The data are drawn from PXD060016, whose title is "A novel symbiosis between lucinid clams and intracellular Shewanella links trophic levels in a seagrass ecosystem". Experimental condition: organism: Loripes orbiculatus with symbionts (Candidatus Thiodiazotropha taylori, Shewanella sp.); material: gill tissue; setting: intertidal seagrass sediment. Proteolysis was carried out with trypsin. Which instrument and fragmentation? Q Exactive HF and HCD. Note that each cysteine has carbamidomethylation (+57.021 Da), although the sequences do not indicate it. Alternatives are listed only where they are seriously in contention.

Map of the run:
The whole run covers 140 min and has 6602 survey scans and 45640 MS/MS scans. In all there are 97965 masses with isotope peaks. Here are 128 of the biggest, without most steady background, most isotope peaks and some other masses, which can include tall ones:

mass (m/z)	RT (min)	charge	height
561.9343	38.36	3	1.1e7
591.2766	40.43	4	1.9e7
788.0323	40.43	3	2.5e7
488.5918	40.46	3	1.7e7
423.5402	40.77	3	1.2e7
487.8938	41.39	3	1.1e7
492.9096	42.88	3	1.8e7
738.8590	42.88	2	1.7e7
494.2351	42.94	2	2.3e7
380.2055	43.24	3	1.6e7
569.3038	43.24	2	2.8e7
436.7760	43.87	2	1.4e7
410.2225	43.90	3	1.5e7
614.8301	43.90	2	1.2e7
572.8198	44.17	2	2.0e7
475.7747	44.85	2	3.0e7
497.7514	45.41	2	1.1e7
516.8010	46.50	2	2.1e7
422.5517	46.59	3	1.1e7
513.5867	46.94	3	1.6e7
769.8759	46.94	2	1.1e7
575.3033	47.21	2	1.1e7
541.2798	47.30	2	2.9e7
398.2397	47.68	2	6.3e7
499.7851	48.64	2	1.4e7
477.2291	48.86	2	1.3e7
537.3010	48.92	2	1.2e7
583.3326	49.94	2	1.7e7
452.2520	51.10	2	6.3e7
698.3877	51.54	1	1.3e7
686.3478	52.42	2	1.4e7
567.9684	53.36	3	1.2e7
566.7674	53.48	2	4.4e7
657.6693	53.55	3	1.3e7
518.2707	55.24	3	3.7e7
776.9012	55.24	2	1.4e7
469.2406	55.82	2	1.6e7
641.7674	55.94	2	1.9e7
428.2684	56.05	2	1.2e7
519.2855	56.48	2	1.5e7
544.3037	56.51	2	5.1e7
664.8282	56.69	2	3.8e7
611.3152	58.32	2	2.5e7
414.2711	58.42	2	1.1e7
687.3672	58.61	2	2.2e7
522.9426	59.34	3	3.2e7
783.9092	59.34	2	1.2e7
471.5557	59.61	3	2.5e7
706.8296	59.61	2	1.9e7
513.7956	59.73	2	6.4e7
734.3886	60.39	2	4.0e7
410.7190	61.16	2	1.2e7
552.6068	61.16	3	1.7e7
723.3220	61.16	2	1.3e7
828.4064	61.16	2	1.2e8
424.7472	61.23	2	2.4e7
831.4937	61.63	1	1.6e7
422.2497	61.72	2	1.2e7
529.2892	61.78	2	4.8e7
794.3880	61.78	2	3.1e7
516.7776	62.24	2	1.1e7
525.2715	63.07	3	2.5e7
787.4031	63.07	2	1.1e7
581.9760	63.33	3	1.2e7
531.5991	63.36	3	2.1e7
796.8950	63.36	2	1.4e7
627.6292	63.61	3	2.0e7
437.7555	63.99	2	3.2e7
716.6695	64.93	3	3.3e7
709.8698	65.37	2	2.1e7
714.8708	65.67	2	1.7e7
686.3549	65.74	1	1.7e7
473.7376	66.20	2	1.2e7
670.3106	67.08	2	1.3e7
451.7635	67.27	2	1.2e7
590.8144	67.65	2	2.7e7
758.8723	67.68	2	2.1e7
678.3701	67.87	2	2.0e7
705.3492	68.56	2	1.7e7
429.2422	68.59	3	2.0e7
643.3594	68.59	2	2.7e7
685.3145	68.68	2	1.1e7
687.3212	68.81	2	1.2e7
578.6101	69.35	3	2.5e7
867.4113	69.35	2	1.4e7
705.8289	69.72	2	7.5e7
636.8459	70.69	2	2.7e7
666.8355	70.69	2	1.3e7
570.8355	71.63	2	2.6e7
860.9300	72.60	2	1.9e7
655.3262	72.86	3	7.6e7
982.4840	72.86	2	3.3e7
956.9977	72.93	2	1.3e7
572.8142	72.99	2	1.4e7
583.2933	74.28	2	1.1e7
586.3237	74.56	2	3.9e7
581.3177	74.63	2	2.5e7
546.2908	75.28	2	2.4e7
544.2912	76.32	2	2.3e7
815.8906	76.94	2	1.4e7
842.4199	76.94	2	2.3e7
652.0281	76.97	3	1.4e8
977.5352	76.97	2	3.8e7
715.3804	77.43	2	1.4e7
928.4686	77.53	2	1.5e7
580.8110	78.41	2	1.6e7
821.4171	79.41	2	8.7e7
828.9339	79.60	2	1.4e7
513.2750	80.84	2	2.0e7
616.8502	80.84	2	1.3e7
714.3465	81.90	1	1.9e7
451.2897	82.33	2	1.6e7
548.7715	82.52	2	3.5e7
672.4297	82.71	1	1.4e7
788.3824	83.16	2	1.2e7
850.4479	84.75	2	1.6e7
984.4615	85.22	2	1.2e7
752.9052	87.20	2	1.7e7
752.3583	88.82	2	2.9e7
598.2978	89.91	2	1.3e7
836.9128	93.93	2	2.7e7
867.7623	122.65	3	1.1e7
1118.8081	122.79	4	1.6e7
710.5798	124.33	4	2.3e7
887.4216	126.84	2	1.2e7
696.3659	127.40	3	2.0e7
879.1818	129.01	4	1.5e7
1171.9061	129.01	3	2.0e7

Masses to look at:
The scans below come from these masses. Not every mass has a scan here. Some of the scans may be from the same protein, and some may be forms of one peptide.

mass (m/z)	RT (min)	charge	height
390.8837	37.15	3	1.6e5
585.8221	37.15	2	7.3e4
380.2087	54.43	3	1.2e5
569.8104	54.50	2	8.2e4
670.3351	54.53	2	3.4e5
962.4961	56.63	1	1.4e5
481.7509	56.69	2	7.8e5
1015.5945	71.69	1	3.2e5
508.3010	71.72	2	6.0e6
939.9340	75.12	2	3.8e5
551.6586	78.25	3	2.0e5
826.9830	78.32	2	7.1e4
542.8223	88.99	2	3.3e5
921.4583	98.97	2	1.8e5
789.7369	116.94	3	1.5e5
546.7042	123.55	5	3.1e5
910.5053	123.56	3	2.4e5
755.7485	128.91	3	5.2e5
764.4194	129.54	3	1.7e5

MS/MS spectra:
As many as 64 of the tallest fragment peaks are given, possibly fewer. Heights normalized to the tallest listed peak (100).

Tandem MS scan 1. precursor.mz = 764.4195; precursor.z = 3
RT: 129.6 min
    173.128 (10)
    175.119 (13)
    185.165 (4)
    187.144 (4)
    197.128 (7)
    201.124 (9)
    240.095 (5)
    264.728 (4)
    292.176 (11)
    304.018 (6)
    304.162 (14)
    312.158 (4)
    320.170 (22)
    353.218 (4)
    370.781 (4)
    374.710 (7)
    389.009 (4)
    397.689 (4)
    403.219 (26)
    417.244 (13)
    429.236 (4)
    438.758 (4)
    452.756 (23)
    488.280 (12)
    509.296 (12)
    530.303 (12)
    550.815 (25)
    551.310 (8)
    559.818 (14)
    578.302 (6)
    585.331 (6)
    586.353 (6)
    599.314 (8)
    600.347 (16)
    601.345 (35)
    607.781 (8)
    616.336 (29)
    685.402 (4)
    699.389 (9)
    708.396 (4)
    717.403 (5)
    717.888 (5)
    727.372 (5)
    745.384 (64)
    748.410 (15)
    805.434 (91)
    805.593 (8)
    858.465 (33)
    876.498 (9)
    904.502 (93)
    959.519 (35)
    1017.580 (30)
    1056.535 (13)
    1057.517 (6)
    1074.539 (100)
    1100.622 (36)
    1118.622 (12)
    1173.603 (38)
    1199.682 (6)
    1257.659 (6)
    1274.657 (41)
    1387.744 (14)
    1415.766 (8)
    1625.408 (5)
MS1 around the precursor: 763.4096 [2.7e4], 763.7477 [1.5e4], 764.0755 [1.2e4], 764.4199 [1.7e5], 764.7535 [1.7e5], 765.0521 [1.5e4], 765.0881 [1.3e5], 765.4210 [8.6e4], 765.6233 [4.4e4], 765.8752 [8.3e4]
Assigned peaks: none
Ranked matches: unassigned

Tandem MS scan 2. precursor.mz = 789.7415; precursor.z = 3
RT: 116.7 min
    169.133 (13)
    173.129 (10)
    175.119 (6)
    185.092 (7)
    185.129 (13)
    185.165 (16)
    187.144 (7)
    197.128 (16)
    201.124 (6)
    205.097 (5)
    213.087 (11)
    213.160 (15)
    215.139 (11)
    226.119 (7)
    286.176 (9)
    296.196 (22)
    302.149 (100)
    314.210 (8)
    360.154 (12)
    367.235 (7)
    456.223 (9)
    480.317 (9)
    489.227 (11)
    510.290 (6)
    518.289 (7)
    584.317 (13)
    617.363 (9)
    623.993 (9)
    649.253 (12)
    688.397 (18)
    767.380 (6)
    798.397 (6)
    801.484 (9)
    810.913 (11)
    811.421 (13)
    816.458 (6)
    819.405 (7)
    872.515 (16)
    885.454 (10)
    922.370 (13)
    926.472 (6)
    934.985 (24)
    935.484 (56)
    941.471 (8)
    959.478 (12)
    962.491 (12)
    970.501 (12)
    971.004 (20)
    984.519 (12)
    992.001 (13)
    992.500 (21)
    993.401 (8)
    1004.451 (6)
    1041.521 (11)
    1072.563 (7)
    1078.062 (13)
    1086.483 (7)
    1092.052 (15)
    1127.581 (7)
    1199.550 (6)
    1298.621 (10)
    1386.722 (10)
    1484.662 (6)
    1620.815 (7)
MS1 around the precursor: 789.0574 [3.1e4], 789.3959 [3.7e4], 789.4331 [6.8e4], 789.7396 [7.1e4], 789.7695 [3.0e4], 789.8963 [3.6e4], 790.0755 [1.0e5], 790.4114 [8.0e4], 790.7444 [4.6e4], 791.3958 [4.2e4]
Assigned peaks:
175.119  y1+
518.289  y4+
617.363  y5+
688.397  y6+
801.484  y7+
872.515  y8+
1386.722  y13+
1620.815  y15+
810.913  y15++
941.471  y17++
992.001  y18++
1041.521  y19++
1092.052  y20++
1127.581  y21++
185.129  b2+
286.176  b3+
367.235  b4-H2O+
811.421  y15++ 13C
992.500  y18++ 13C
Ranked matches:
* IATVTNFPHGNDDIAIAVLETR - 90%
Protein: Deoxyribose-phosphate aldolase (deoC, A0A2T3GZK0, Shewanella algae)

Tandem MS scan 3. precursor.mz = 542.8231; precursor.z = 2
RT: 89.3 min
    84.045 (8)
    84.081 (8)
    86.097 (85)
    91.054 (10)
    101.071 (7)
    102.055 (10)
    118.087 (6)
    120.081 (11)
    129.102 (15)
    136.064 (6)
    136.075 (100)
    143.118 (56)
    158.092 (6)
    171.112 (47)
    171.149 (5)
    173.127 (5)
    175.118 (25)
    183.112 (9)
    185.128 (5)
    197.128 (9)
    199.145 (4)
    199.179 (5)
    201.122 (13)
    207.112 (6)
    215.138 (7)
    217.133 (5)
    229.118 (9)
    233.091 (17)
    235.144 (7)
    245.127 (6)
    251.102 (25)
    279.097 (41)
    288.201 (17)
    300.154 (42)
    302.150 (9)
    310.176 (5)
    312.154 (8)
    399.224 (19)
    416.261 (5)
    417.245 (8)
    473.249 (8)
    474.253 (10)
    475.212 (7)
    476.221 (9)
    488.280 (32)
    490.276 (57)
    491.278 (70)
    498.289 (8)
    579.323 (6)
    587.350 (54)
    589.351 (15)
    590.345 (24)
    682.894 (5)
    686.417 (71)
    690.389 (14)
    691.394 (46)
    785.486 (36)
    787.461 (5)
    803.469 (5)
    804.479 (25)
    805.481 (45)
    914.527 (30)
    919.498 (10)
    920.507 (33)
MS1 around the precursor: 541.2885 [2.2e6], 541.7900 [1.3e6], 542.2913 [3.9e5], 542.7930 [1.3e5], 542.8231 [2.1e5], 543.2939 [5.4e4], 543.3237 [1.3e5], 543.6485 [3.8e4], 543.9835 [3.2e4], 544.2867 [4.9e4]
Assigned peaks:
175.118  y1+
288.201  y2+
417.245  y3+
488.280  y4+
587.350  y5+
686.417  y6+
785.486  y7+
914.527  y8+
171.112  b2+
300.154  b3+
399.224  b4+
498.289  b5+
158.092  y1-NH3+
143.118  a2+
171.149  internal VV-CO
199.145  internal VV
201.122  internal EV-CO
229.118  internal EV
84.045  imm. E-H2O
86.097  imm. L/I
102.055  imm. E
Ranked matches:
* GIEVVVAELR - 99%
Protein: Large ribosomal subunit protein bL28 (rpmB, A0A1S2AWX8, Shewanella algae)

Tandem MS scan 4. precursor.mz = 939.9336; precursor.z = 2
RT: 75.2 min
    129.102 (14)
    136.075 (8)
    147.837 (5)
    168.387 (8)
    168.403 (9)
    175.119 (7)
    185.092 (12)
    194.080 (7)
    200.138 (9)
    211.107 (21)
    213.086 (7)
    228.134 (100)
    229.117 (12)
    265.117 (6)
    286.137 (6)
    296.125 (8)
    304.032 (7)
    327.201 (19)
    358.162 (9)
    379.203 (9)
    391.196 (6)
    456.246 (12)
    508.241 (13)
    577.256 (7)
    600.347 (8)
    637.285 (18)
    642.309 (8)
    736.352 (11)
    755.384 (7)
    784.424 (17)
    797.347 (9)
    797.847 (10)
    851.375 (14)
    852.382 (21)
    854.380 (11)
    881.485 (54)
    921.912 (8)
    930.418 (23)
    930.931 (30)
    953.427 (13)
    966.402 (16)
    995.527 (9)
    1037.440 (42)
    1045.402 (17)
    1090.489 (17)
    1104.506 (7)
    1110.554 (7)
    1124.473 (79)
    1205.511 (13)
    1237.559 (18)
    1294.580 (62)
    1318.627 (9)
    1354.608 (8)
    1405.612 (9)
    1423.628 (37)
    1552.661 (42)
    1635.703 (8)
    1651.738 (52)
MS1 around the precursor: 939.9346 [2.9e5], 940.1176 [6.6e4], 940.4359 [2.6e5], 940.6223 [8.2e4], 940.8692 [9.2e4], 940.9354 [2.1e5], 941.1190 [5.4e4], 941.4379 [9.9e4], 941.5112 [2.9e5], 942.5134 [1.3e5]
Assigned peaks:
379.203  y3+
508.241  y4+
637.285  y5+
736.352  y6+
851.375  y7+
966.402  y8+
1037.440  y9+
1124.473  y10+
1237.559  y11+
1294.580  y12+
1423.628  y13+
1552.661  y14+
1651.738  y15+
228.134  b2+
327.201  b3+
456.246  b4+
642.309  b6+
755.384  b7+
129.102  y1-H2O+
1405.612  y13-H2O+
211.107  b2-NH3+
1354.608  b13-NH3+
200.138  a2+
930.931  precursor-H2O++
229.117  internal VE
358.162  internal VEE
Ranked matches:
* VQVEEGLSADDVEETMK - 99%
Protein: DUF302 domain-containing protein (JAZ07_06000, A0A9E4KBI4, Candidatus Thiodiazotropha)

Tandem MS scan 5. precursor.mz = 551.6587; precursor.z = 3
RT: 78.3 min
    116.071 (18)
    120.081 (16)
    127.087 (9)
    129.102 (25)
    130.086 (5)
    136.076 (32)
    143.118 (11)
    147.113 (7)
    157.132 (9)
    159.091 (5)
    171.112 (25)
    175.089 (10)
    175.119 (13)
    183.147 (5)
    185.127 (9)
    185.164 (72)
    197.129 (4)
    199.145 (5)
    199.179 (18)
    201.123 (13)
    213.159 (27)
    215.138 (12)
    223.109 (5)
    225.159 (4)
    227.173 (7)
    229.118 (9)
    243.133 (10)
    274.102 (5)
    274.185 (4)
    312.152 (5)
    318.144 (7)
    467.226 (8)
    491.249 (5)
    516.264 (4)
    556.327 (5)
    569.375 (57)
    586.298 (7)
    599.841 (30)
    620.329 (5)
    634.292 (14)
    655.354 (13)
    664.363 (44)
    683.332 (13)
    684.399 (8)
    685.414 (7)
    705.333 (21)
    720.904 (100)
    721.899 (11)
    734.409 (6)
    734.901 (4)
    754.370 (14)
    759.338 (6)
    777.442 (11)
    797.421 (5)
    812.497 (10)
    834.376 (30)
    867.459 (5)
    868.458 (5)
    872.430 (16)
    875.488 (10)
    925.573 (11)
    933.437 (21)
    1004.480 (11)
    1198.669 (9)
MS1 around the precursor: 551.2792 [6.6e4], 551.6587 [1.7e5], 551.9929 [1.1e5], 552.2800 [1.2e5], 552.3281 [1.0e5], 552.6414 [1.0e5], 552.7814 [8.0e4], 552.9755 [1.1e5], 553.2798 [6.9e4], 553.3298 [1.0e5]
Assigned peaks:
175.119  y1+
569.375  y5+
684.399  y6+
812.497  y7+
925.573  y8+
556.327  y10++
1198.669  y11+
599.841  y11++
664.363  y12++
720.904  y13++
777.442  y14++
213.159  b2+
655.354  y12-H2O++
185.164  a2+
157.132  internal AL-CO
185.127  internal AL
199.179  internal II-CO
215.138  internal IE-CO
227.173  internal II
243.133  internal IE
274.102  internal ESG
Ranked matches:
* VIIESGELKDPALIR - 99%
Protein: Deoxyribose-phosphate aldolase (deoC, A0A2T3GZK0, Shewanella algae)

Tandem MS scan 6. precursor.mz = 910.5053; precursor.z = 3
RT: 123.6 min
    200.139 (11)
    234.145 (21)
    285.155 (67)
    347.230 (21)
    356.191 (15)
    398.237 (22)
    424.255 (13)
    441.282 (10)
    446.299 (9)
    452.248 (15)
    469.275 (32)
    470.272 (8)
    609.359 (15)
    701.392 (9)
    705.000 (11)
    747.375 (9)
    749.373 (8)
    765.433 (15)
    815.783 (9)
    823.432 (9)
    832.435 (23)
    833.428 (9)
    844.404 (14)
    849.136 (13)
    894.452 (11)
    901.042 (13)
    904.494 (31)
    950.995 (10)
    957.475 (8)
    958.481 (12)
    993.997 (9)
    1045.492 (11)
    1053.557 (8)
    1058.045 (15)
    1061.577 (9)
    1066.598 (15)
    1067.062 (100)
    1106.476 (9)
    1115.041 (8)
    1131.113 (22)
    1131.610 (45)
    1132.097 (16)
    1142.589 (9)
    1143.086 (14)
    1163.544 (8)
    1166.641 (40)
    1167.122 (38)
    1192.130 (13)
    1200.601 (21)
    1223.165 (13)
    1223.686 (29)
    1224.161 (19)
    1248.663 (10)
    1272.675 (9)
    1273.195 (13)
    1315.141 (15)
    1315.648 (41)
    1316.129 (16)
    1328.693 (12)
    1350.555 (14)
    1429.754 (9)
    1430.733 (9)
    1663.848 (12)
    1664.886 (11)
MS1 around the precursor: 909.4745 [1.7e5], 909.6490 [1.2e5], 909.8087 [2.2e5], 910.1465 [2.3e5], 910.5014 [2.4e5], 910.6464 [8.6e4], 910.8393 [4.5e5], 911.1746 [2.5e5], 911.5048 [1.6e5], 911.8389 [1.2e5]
Assigned peaks:
234.145  y2+
347.230  y3+
446.299  y4+
609.359  y5+
1053.557  y9+
1200.601  y10+
1328.693  y11+
1429.754  y12+
1663.848  y14+
832.435  y14++
1067.062  y19++
1131.113  y20++
1166.641  y21++
1223.165  y22++
815.783  y22+++
285.155  b3+
398.237  b4+
469.275  b5+
701.392  b14++
765.433  b15++
1142.589  b21++
1192.130  b22++
1248.663  b23++
823.432  y14-H2O++
1058.045  y19-H2O++
452.248  b5-NH3+
441.282  a5+
904.494  precursor-H2O+++
200.139  internal AK
1131.610  y20++ 13C
1143.086  b21++ 13C
Ranked matches:
* GQVLAKPGTITPHTKFESEVYVLSK - 99%

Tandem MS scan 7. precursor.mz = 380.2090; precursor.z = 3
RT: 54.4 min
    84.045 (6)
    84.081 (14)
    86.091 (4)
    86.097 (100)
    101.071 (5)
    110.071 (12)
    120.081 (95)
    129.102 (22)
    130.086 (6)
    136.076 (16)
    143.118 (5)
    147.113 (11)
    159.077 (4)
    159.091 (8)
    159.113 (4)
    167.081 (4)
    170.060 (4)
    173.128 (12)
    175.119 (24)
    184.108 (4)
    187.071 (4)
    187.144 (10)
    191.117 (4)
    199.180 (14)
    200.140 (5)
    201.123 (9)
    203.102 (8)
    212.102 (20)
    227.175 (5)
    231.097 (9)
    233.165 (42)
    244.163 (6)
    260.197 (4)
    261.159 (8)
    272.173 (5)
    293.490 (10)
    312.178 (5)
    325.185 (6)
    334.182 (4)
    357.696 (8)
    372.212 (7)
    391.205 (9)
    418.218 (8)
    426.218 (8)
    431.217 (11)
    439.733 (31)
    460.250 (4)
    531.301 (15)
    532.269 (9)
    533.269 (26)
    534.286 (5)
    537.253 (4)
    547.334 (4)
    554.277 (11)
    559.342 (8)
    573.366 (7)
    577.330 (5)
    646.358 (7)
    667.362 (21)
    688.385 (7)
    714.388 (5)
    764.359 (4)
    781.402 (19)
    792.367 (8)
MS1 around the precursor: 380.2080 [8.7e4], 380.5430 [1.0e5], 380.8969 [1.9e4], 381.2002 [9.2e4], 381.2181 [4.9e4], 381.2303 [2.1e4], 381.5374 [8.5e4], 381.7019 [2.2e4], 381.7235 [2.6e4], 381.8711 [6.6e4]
Assigned peaks:
175.119  y1+
312.178  y2+
426.218  y3+
554.277  y4+
667.362  y5+
334.182  y5++
781.402  y6+
391.205  y6++
439.733  y7++
293.490  y7+++
261.159  b2+
537.253  y4-NH3+
431.217  y7-NH3++
233.165  a2+
184.108  internal PN-CO
212.102  internal PN
325.185  internal LPN
84.045  imm. Q-NH3
86.097  imm. L/I
101.071  imm. Q
110.071  imm. H
120.081  imm. F
Ranked matches:
* FLPNLQNHR - 99%
Protein: Large ribosomal subunit protein bL28 (rpmB, A0A1S2AWX8, Shewanella algae)

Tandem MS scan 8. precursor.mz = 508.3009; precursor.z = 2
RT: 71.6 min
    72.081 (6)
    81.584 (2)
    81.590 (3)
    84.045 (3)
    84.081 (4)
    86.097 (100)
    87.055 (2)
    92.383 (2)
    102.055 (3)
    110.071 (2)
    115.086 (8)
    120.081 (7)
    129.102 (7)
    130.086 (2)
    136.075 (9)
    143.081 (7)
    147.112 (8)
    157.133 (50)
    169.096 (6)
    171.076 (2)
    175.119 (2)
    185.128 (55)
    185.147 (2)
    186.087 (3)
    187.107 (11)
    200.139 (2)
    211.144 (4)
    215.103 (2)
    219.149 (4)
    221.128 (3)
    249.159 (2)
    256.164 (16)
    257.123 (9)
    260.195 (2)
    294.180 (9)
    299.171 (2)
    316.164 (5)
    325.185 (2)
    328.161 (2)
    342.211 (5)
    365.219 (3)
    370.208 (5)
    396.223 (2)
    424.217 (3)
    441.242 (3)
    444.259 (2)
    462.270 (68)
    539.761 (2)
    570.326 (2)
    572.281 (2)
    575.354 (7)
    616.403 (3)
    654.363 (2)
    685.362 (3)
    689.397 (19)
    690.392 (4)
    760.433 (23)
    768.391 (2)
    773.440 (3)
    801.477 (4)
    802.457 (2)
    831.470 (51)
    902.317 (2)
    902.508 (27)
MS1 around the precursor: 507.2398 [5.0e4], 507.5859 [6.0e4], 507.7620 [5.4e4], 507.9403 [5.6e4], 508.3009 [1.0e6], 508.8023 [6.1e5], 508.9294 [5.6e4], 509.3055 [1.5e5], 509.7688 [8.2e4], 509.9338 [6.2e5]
Assigned peaks:
147.112  y1+
294.180  y2+
365.219  y3+
462.270  y4+
575.354  y5+
689.397  y6+
760.433  y7+
831.470  y8+
902.508  y9+
185.128  b2+
256.164  b3+
441.242  b5+
129.102  y1-H2O+
130.086  y1-NH3+
444.259  y4-H2O+
424.217  b5-NH3+
157.133  a2+
115.086  internal AA-CO
143.081  internal AA
169.096  internal PA
186.087  internal AN
211.144  internal IP
257.123  internal AAN
299.171  internal ANI
316.164  internal PAF
325.185  internal NIP
328.161  internal AAAN
370.208  internal AANI
396.223  internal ANIP
84.081  imm. K-NH3
86.097  imm. L/I
87.055  imm. N
120.081  imm. F
Ranked matches:
* IAAANIPAFK - 99%

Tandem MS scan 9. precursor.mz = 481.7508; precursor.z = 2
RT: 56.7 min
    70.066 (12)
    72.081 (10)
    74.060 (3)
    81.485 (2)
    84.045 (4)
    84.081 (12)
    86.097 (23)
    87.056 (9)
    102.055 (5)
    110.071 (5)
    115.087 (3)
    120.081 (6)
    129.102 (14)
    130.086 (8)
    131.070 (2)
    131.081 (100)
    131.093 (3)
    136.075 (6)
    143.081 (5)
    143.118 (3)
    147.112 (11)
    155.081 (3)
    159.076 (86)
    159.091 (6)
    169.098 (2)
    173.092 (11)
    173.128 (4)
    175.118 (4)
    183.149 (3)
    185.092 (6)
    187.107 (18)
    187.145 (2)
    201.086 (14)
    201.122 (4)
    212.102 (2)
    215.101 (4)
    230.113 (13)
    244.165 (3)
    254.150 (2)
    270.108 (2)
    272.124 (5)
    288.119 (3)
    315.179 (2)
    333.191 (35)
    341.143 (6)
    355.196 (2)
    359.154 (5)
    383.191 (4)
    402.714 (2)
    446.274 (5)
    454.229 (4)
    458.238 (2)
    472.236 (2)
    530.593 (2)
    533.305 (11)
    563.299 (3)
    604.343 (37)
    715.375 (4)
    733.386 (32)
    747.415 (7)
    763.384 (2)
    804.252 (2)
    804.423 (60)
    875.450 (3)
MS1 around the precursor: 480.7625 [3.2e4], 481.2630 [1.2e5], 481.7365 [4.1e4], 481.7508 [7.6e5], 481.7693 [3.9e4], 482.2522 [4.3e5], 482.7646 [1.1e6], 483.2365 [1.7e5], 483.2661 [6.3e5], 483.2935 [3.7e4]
Assigned peaks:
147.112  y1+
333.191  y2+
446.274  y3+
533.305  y4+
604.343  y5+
733.386  y6+
804.423  y7+
402.714  y7++
159.076  b2+
230.113  b3+
359.154  b4+
129.102  y1-H2O+
130.086  y1-NH3+
315.179  y2-H2O+
715.375  y6-H2O+
212.102  b3-H2O+
341.143  b4-H2O+
131.081  a2+
115.087  internal AA-CO
143.081  internal AA
173.092  internal AE-CO
173.128  internal SI-CO
201.086  internal AE
201.122  internal SI
270.108  internal EAS-H2O
272.124  internal AAE
288.119  internal EAS
458.238  internal ASIW
84.045  imm. E-H2O
84.081  imm. K-NH3
86.097  imm. L/I
102.055  imm. E
159.091  imm. W
Ranked matches:
* SAAEASIWK - 99%
Protein: DUF302 domain-containing protein (JAZ07_06000, A0A9E4KBI4, Candidatus Thiodiazotropha)

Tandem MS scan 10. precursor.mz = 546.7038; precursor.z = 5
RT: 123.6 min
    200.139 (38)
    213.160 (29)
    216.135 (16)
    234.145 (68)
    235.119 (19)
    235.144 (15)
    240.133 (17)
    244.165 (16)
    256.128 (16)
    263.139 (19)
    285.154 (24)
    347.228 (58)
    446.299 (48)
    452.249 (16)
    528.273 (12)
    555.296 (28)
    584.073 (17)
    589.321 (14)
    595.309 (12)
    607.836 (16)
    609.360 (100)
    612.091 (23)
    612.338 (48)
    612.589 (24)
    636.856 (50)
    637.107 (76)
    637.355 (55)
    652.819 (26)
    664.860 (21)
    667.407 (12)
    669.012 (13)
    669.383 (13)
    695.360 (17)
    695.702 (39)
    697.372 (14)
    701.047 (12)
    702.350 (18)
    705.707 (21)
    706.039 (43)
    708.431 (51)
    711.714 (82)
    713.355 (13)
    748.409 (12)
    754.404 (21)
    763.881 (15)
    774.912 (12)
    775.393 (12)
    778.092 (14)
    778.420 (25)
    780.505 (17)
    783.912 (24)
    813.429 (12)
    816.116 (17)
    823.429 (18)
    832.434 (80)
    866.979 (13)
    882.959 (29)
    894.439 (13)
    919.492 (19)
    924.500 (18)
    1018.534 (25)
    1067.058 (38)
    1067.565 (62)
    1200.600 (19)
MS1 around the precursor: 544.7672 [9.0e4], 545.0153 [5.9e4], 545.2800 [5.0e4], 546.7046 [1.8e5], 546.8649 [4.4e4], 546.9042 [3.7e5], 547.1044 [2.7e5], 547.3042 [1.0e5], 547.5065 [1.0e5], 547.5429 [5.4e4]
The same neutral mass as scan 6, at another charge and at about the same time. Shared peaks include scan 6's b3+, y2+, y3+, y4+, y5+, y10+, y14++ and y19++.
Assigned peaks:
234.145  y2+
347.228  y3+
446.299  y4+
609.360  y5+
708.431  y6+
924.500  y8+
1200.600  y10+
664.860  y11++
783.912  y13++
832.434  y14++
555.296  y14+++
882.959  y15++
1018.534  y18++
1067.058  y19++
711.714  y19+++
754.404  y20+++
778.092  y21+++
285.154  b3+
216.135  y2-H2O+
774.912  y13-H2O++
775.393  y13-NH3++
823.429  y14-H2O++
452.249  b5-NH3+
200.139  internal AK
213.160  internal VL
235.119  internal PH
235.144  internal VY-CO
256.128  internal PGT
263.139  internal VY
778.420  y21+++ 13C
1067.565  y19++ 13C
Ranked matches:
* GQVLAKPGTITPHTKFESEVYVLSK - 99%

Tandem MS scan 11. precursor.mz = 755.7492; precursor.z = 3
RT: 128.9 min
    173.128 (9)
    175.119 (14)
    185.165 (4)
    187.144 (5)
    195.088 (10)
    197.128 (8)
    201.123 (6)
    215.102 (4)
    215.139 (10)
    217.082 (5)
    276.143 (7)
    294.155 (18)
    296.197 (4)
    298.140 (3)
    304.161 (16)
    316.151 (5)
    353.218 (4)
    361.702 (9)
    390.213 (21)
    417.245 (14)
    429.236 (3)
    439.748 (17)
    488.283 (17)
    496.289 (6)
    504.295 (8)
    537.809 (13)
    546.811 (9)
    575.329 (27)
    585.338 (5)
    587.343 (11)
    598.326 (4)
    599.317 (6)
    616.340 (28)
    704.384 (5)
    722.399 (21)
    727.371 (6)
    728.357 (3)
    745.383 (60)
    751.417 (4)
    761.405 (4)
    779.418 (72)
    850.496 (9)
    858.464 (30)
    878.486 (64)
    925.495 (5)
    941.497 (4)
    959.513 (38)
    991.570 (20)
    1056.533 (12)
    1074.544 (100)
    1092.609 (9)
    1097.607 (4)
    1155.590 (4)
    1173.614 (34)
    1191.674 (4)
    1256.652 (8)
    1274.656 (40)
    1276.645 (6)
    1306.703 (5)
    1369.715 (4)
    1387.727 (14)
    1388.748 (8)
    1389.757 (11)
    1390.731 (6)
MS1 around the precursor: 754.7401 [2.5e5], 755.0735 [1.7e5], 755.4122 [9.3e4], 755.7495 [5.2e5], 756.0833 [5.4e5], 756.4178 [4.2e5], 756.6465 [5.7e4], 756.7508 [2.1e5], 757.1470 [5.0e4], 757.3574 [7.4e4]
Assigned peaks:
175.119  y1+
304.161  y2+
417.245  y3+
488.283  y4+
616.340  y5+
745.383  y6+
858.464  y7+
959.513  y8+
1074.544  y9+
1173.614  y10+
1274.656  y11+
195.088  b2+
294.155  b3+
504.295  b5+
575.329  b6+
722.399  b7+
361.702  b7++
779.418  b8+
390.213  b8++
878.486  b9+
439.748  b9++
991.570  b10+
496.289  b10++
1092.609  b11+
546.811  b11++
1306.703  b13+
704.384  b14++
598.326  y5-H2O+
599.317  y5-NH3+
727.371  y6-H2O+
728.357  y6-NH3+
941.497  y8-H2O+
1056.533  y9-H2O+
1155.590  y10-H2O+
1256.652  y11-H2O+
276.143  b3-H2O+
761.405  b8-H2O+
537.809  b11-H2O++
587.343  b12-H2O++
1389.757  b14-H2O+
850.496  a9+
173.128  internal TV-CO
187.144  internal LT-CO
197.128  internal VP
201.123  internal TV
215.102  internal VD
215.139  internal LT
217.082  internal DT
298.140  internal TVD-H2O
316.151  internal TVD
429.236  internal LTVD
585.338  internal PIAFGV
Ranked matches:
* HGVPIAFGVLTVDTIEQAIER - 99%
Protein: 6,7-dimethyl-8-ribityllumazine synthase (ribE, A0A9E4P3L6, Candidatus Thiodiazotropha)

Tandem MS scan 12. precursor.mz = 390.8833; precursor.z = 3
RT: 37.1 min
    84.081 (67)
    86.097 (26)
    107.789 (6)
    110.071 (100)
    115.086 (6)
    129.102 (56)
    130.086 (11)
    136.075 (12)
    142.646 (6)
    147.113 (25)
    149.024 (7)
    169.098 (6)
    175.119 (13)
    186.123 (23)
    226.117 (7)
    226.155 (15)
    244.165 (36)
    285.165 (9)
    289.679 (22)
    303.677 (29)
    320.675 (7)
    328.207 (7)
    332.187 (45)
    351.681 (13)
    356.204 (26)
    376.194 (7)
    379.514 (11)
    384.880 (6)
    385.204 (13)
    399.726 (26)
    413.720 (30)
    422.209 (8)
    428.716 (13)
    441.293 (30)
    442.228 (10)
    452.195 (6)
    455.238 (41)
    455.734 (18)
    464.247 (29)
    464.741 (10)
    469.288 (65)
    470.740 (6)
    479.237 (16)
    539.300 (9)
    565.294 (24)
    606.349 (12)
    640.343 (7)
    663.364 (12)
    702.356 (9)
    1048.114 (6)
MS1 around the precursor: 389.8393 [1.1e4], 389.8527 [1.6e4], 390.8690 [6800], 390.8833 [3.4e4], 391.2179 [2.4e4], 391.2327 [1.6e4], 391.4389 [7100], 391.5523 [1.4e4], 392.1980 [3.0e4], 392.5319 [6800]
Assigned peaks:
147.113  y1+
244.165  y2+
565.294  y5+
702.356  y6+
351.681  y6++
285.165  b2+
356.204  b3+
469.288  b4+
606.349  b5+
303.677  b5++
663.364  b6+
332.187  b6++
413.720  b7++
464.247  b8++
129.102  y1-H2O+
130.086  y1-NH3+
226.155  y2-H2O+
455.238  b8-H2O++
455.734  b8-NH3++
328.207  a3+
441.293  a4+
384.880  precursor-H2O+++
385.204  precursor-NH3+++
84.081  imm. K-NH3
86.097  imm. L/I
110.071  imm. H
136.075  imm. Y
Ranked matches:
* RQALHGYTPK - 99%

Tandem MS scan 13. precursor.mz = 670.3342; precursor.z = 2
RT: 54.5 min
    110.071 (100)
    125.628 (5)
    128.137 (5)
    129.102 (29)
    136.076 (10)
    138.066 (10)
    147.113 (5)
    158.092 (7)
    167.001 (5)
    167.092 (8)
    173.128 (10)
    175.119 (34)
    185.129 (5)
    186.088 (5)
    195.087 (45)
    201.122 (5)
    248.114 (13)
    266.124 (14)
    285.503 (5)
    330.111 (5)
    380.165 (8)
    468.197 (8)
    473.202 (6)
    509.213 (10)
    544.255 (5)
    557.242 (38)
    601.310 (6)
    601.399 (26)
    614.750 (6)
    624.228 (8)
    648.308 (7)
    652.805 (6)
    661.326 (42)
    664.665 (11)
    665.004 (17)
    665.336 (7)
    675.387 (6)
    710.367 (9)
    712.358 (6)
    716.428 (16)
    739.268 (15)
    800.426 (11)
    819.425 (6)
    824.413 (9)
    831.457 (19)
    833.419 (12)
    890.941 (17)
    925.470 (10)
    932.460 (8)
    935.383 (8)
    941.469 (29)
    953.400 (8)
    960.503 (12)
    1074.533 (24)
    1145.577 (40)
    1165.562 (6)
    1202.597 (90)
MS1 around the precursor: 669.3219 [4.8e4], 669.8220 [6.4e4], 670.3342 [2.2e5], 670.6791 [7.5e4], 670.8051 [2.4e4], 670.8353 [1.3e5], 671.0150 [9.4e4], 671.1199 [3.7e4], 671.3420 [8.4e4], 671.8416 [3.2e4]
Assigned peaks:
175.119  y1+
601.399  y5+
716.428  y6+
831.457  y7+
960.503  y8+
1074.533  y9+
1145.577  y10+
1202.597  y11+
195.087  b2+
266.124  b3+
380.165  b4+
509.213  b5+
624.228  b6+
739.268  b7+
953.400  b9+
1165.562  b11+
158.092  y1-NH3+
248.114  b3-H2O+
935.383  b9-H2O+
468.197  b9-H2O++
167.092  a2+
661.326  precursor-H2O++
186.088  internal AN
110.071  imm. H
Ranked matches:
* HGANEDDLTLVR - 99%
Protein: 6,7-dimethyl-8-ribityllumazine synthase (ribE, A0A9E4P3L6, Candidatus Thiodiazotropha)

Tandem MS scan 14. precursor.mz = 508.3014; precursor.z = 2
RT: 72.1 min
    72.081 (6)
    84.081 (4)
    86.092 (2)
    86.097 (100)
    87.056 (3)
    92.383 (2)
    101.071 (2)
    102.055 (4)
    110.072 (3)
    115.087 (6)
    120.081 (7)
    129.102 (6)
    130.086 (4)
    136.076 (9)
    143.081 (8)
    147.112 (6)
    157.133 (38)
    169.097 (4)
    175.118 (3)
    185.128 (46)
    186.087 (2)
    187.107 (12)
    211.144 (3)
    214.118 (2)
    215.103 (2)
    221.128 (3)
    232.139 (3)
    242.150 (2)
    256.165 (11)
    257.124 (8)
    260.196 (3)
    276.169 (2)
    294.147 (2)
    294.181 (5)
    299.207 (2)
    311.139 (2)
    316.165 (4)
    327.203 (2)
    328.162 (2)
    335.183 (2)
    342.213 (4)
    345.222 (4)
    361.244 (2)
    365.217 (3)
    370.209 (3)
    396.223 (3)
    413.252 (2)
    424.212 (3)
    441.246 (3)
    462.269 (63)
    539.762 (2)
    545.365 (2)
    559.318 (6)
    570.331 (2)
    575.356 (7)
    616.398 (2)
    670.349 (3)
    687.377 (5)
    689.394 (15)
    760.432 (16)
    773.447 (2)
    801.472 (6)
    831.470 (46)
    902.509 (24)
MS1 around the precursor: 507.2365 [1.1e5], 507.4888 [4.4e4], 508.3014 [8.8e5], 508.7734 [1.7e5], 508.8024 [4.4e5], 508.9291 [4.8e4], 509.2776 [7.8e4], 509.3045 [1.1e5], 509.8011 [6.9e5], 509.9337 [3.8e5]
Same precursor as scan 8 and at about the same time. The peaks in common include that scan's y2+, y3+, y4+, y5+, y6+, y7+, y8+ and y9+.
Assigned peaks:
147.112  y1+
294.181  y2+
365.217  y3+
462.269  y4+
575.356  y5+
689.394  y6+
760.432  y7+
831.470  y8+
902.509  y9+
185.128  b2+
256.165  b3+
327.203  b4+
441.246  b5+
129.102  y1-H2O+
130.086  y1-NH3+
276.169  y2-H2O+
157.133  a2+
299.207  a4+
413.252  a5+
115.087  internal AA-CO
143.081  internal AA
169.097  internal PA
186.087  internal AN
211.144  internal IP
214.118  internal AAA
257.124  internal AAN
316.165  internal PAF
328.162  internal AAAN
370.209  internal AANI
396.223  internal ANIP
84.081  imm. K-NH3
86.097  imm. L/I
87.056  imm. N
120.081  imm. F
Ranked matches:
* IAAANIPAFK - 99%

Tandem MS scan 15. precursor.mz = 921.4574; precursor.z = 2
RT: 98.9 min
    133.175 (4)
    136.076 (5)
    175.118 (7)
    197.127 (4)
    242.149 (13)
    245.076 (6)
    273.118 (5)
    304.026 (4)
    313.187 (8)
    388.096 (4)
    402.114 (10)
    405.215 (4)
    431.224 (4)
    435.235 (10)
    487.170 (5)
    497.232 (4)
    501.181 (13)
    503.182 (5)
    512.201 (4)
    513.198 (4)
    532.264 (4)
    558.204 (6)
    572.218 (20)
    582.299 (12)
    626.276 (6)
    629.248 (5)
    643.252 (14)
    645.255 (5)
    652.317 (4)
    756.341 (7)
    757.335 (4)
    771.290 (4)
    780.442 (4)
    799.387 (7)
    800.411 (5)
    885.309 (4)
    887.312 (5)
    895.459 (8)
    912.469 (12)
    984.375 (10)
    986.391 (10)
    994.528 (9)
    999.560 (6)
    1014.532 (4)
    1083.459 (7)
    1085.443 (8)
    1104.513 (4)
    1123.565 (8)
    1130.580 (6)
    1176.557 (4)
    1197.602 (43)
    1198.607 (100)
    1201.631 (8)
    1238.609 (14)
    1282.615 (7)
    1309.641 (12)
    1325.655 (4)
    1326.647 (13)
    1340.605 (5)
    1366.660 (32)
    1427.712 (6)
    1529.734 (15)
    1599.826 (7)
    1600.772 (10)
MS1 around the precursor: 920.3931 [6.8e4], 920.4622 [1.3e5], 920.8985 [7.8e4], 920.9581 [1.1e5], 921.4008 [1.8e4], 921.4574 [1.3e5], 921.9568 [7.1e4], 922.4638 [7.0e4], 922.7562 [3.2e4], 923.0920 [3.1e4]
Assigned peaks:
175.118  y1+
435.235  y3+
582.299  y4+
780.442  y6+
895.459  y7+
994.528  y8+
1123.565  y9+
1238.609  y10+
1309.641  y11+
1366.660  y12+
1529.734  y13+
1600.772  y14+
242.149  b3+
313.187  b4+
912.469  precursor-H2O++
405.215  internal AVAY
136.076  imm. Y
Ranked matches:
* AAVAYGADEVDVVFPYR - 99%
Protein: Deoxyribose-phosphate aldolase (deoC, A0A2T3GZK0, Shewanella algae)

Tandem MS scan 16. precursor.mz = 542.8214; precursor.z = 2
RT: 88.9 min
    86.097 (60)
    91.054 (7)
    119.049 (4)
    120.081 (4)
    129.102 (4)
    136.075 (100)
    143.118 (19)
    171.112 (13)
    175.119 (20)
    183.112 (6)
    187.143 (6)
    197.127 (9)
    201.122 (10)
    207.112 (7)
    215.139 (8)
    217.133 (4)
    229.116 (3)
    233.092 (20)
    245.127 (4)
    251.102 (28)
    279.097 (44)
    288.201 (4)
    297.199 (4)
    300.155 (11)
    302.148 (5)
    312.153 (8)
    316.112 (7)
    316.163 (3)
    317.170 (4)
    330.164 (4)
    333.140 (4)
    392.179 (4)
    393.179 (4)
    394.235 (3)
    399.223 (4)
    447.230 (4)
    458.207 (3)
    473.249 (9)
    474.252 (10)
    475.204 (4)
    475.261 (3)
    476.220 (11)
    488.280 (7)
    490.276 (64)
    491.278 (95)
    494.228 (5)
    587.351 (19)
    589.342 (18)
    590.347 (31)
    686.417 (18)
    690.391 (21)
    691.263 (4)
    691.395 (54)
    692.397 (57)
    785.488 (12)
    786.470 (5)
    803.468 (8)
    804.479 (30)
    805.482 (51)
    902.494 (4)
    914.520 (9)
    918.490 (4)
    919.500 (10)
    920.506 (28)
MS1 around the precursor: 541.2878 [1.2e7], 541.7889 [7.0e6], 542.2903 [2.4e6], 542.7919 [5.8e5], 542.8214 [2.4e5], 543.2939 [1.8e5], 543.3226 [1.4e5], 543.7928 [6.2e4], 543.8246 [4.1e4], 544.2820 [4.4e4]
Same precursor as scan 3 and at about the same time. Recurring here: scan 3's b4+, y1+, y2+, y4+, y5+, y6+, y7+ and y8+.
Assigned peaks:
175.119  y1+
288.201  y2+
488.280  y4+
587.351  y5+
686.417  y6+
785.488  y7+
914.520  y8+
171.112  b2+
300.155  b3+
399.223  b4+
143.118  a2+
86.097  imm. L/I
Ranked matches:
* GIEVVVAELR - 99%
Protein: Large ribosomal subunit protein bL28 (rpmB, A0A1S2AWX8, Shewanella algae)

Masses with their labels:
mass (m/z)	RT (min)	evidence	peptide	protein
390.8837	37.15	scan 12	RQALHGYTPK	-
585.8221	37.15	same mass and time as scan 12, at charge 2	RQALHGYTPK	-
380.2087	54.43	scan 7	FLPNLQNHR	rpmB
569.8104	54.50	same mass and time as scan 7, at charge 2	FLPNLQNHR	rpmB
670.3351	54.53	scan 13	HGANEDDLTLVR	ribE
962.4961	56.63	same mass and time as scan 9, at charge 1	SAAEASIWK	DUF302 domain-containing protein (A0A9E4KBI4)
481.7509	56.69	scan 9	SAAEASIWK	DUF302 domain-containing protein (A0A9E4KBI4)
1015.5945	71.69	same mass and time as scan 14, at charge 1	IAAANIPAFK	-
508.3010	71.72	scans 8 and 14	IAAANIPAFK	-
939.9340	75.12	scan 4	VQVEEGLSADDVEETMK	DUF302 domain-containing protein (A0A9E4KBI4)
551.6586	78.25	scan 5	VIIESGELKDPALIR	deoC
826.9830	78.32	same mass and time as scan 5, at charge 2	VIIESGELKDPALIR	deoC
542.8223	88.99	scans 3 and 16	GIEVVVAELR	rpmB
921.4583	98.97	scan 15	AAVAYGADEVDVVFPYR	deoC
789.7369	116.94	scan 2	IATVTNFPHGNDDIAIAVLETR	deoC
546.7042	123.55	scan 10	GQVLAKPGTITPHTKFESEVYVLSK	-
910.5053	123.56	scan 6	GQVLAKPGTITPHTKFESEVYVLSK	-
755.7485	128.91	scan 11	HGVPIAFGVLTVDTIEQAIER	ribE
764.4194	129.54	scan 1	unknown	-

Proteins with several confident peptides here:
- Scans 2, 5 and 15: 3 peptides of Deoxyribose-phosphate aldolase (deoC, A0A2T3GZK0, Shewanella algae). These scans cover residues 70-108 and 137-151 of its 257 residues.
- Scans 3, 7 and 16: 2 peptides of Large ribosomal subunit protein bL28 (rpmB, A0A1S2AWX8, Shewanella algae). These scans cover residues 29-37 and 63-72 of its 78 residues.
- Scans 4 and 9: 2 peptides of DUF302 domain-containing protein (JAZ07_06000, A0A9E4KBI4, Candidatus Thiodiazotropha). These scans cover residues 53-78 of its 114 residues.
- Scans 11 and 13: 2 peptides of 6,7-dimethyl-8-ribityllumazine synthase (ribE, A0A9E4P3L6, Candidatus Thiodiazotropha). These scans cover residues 43-54 and 109-129 of its 156 residues.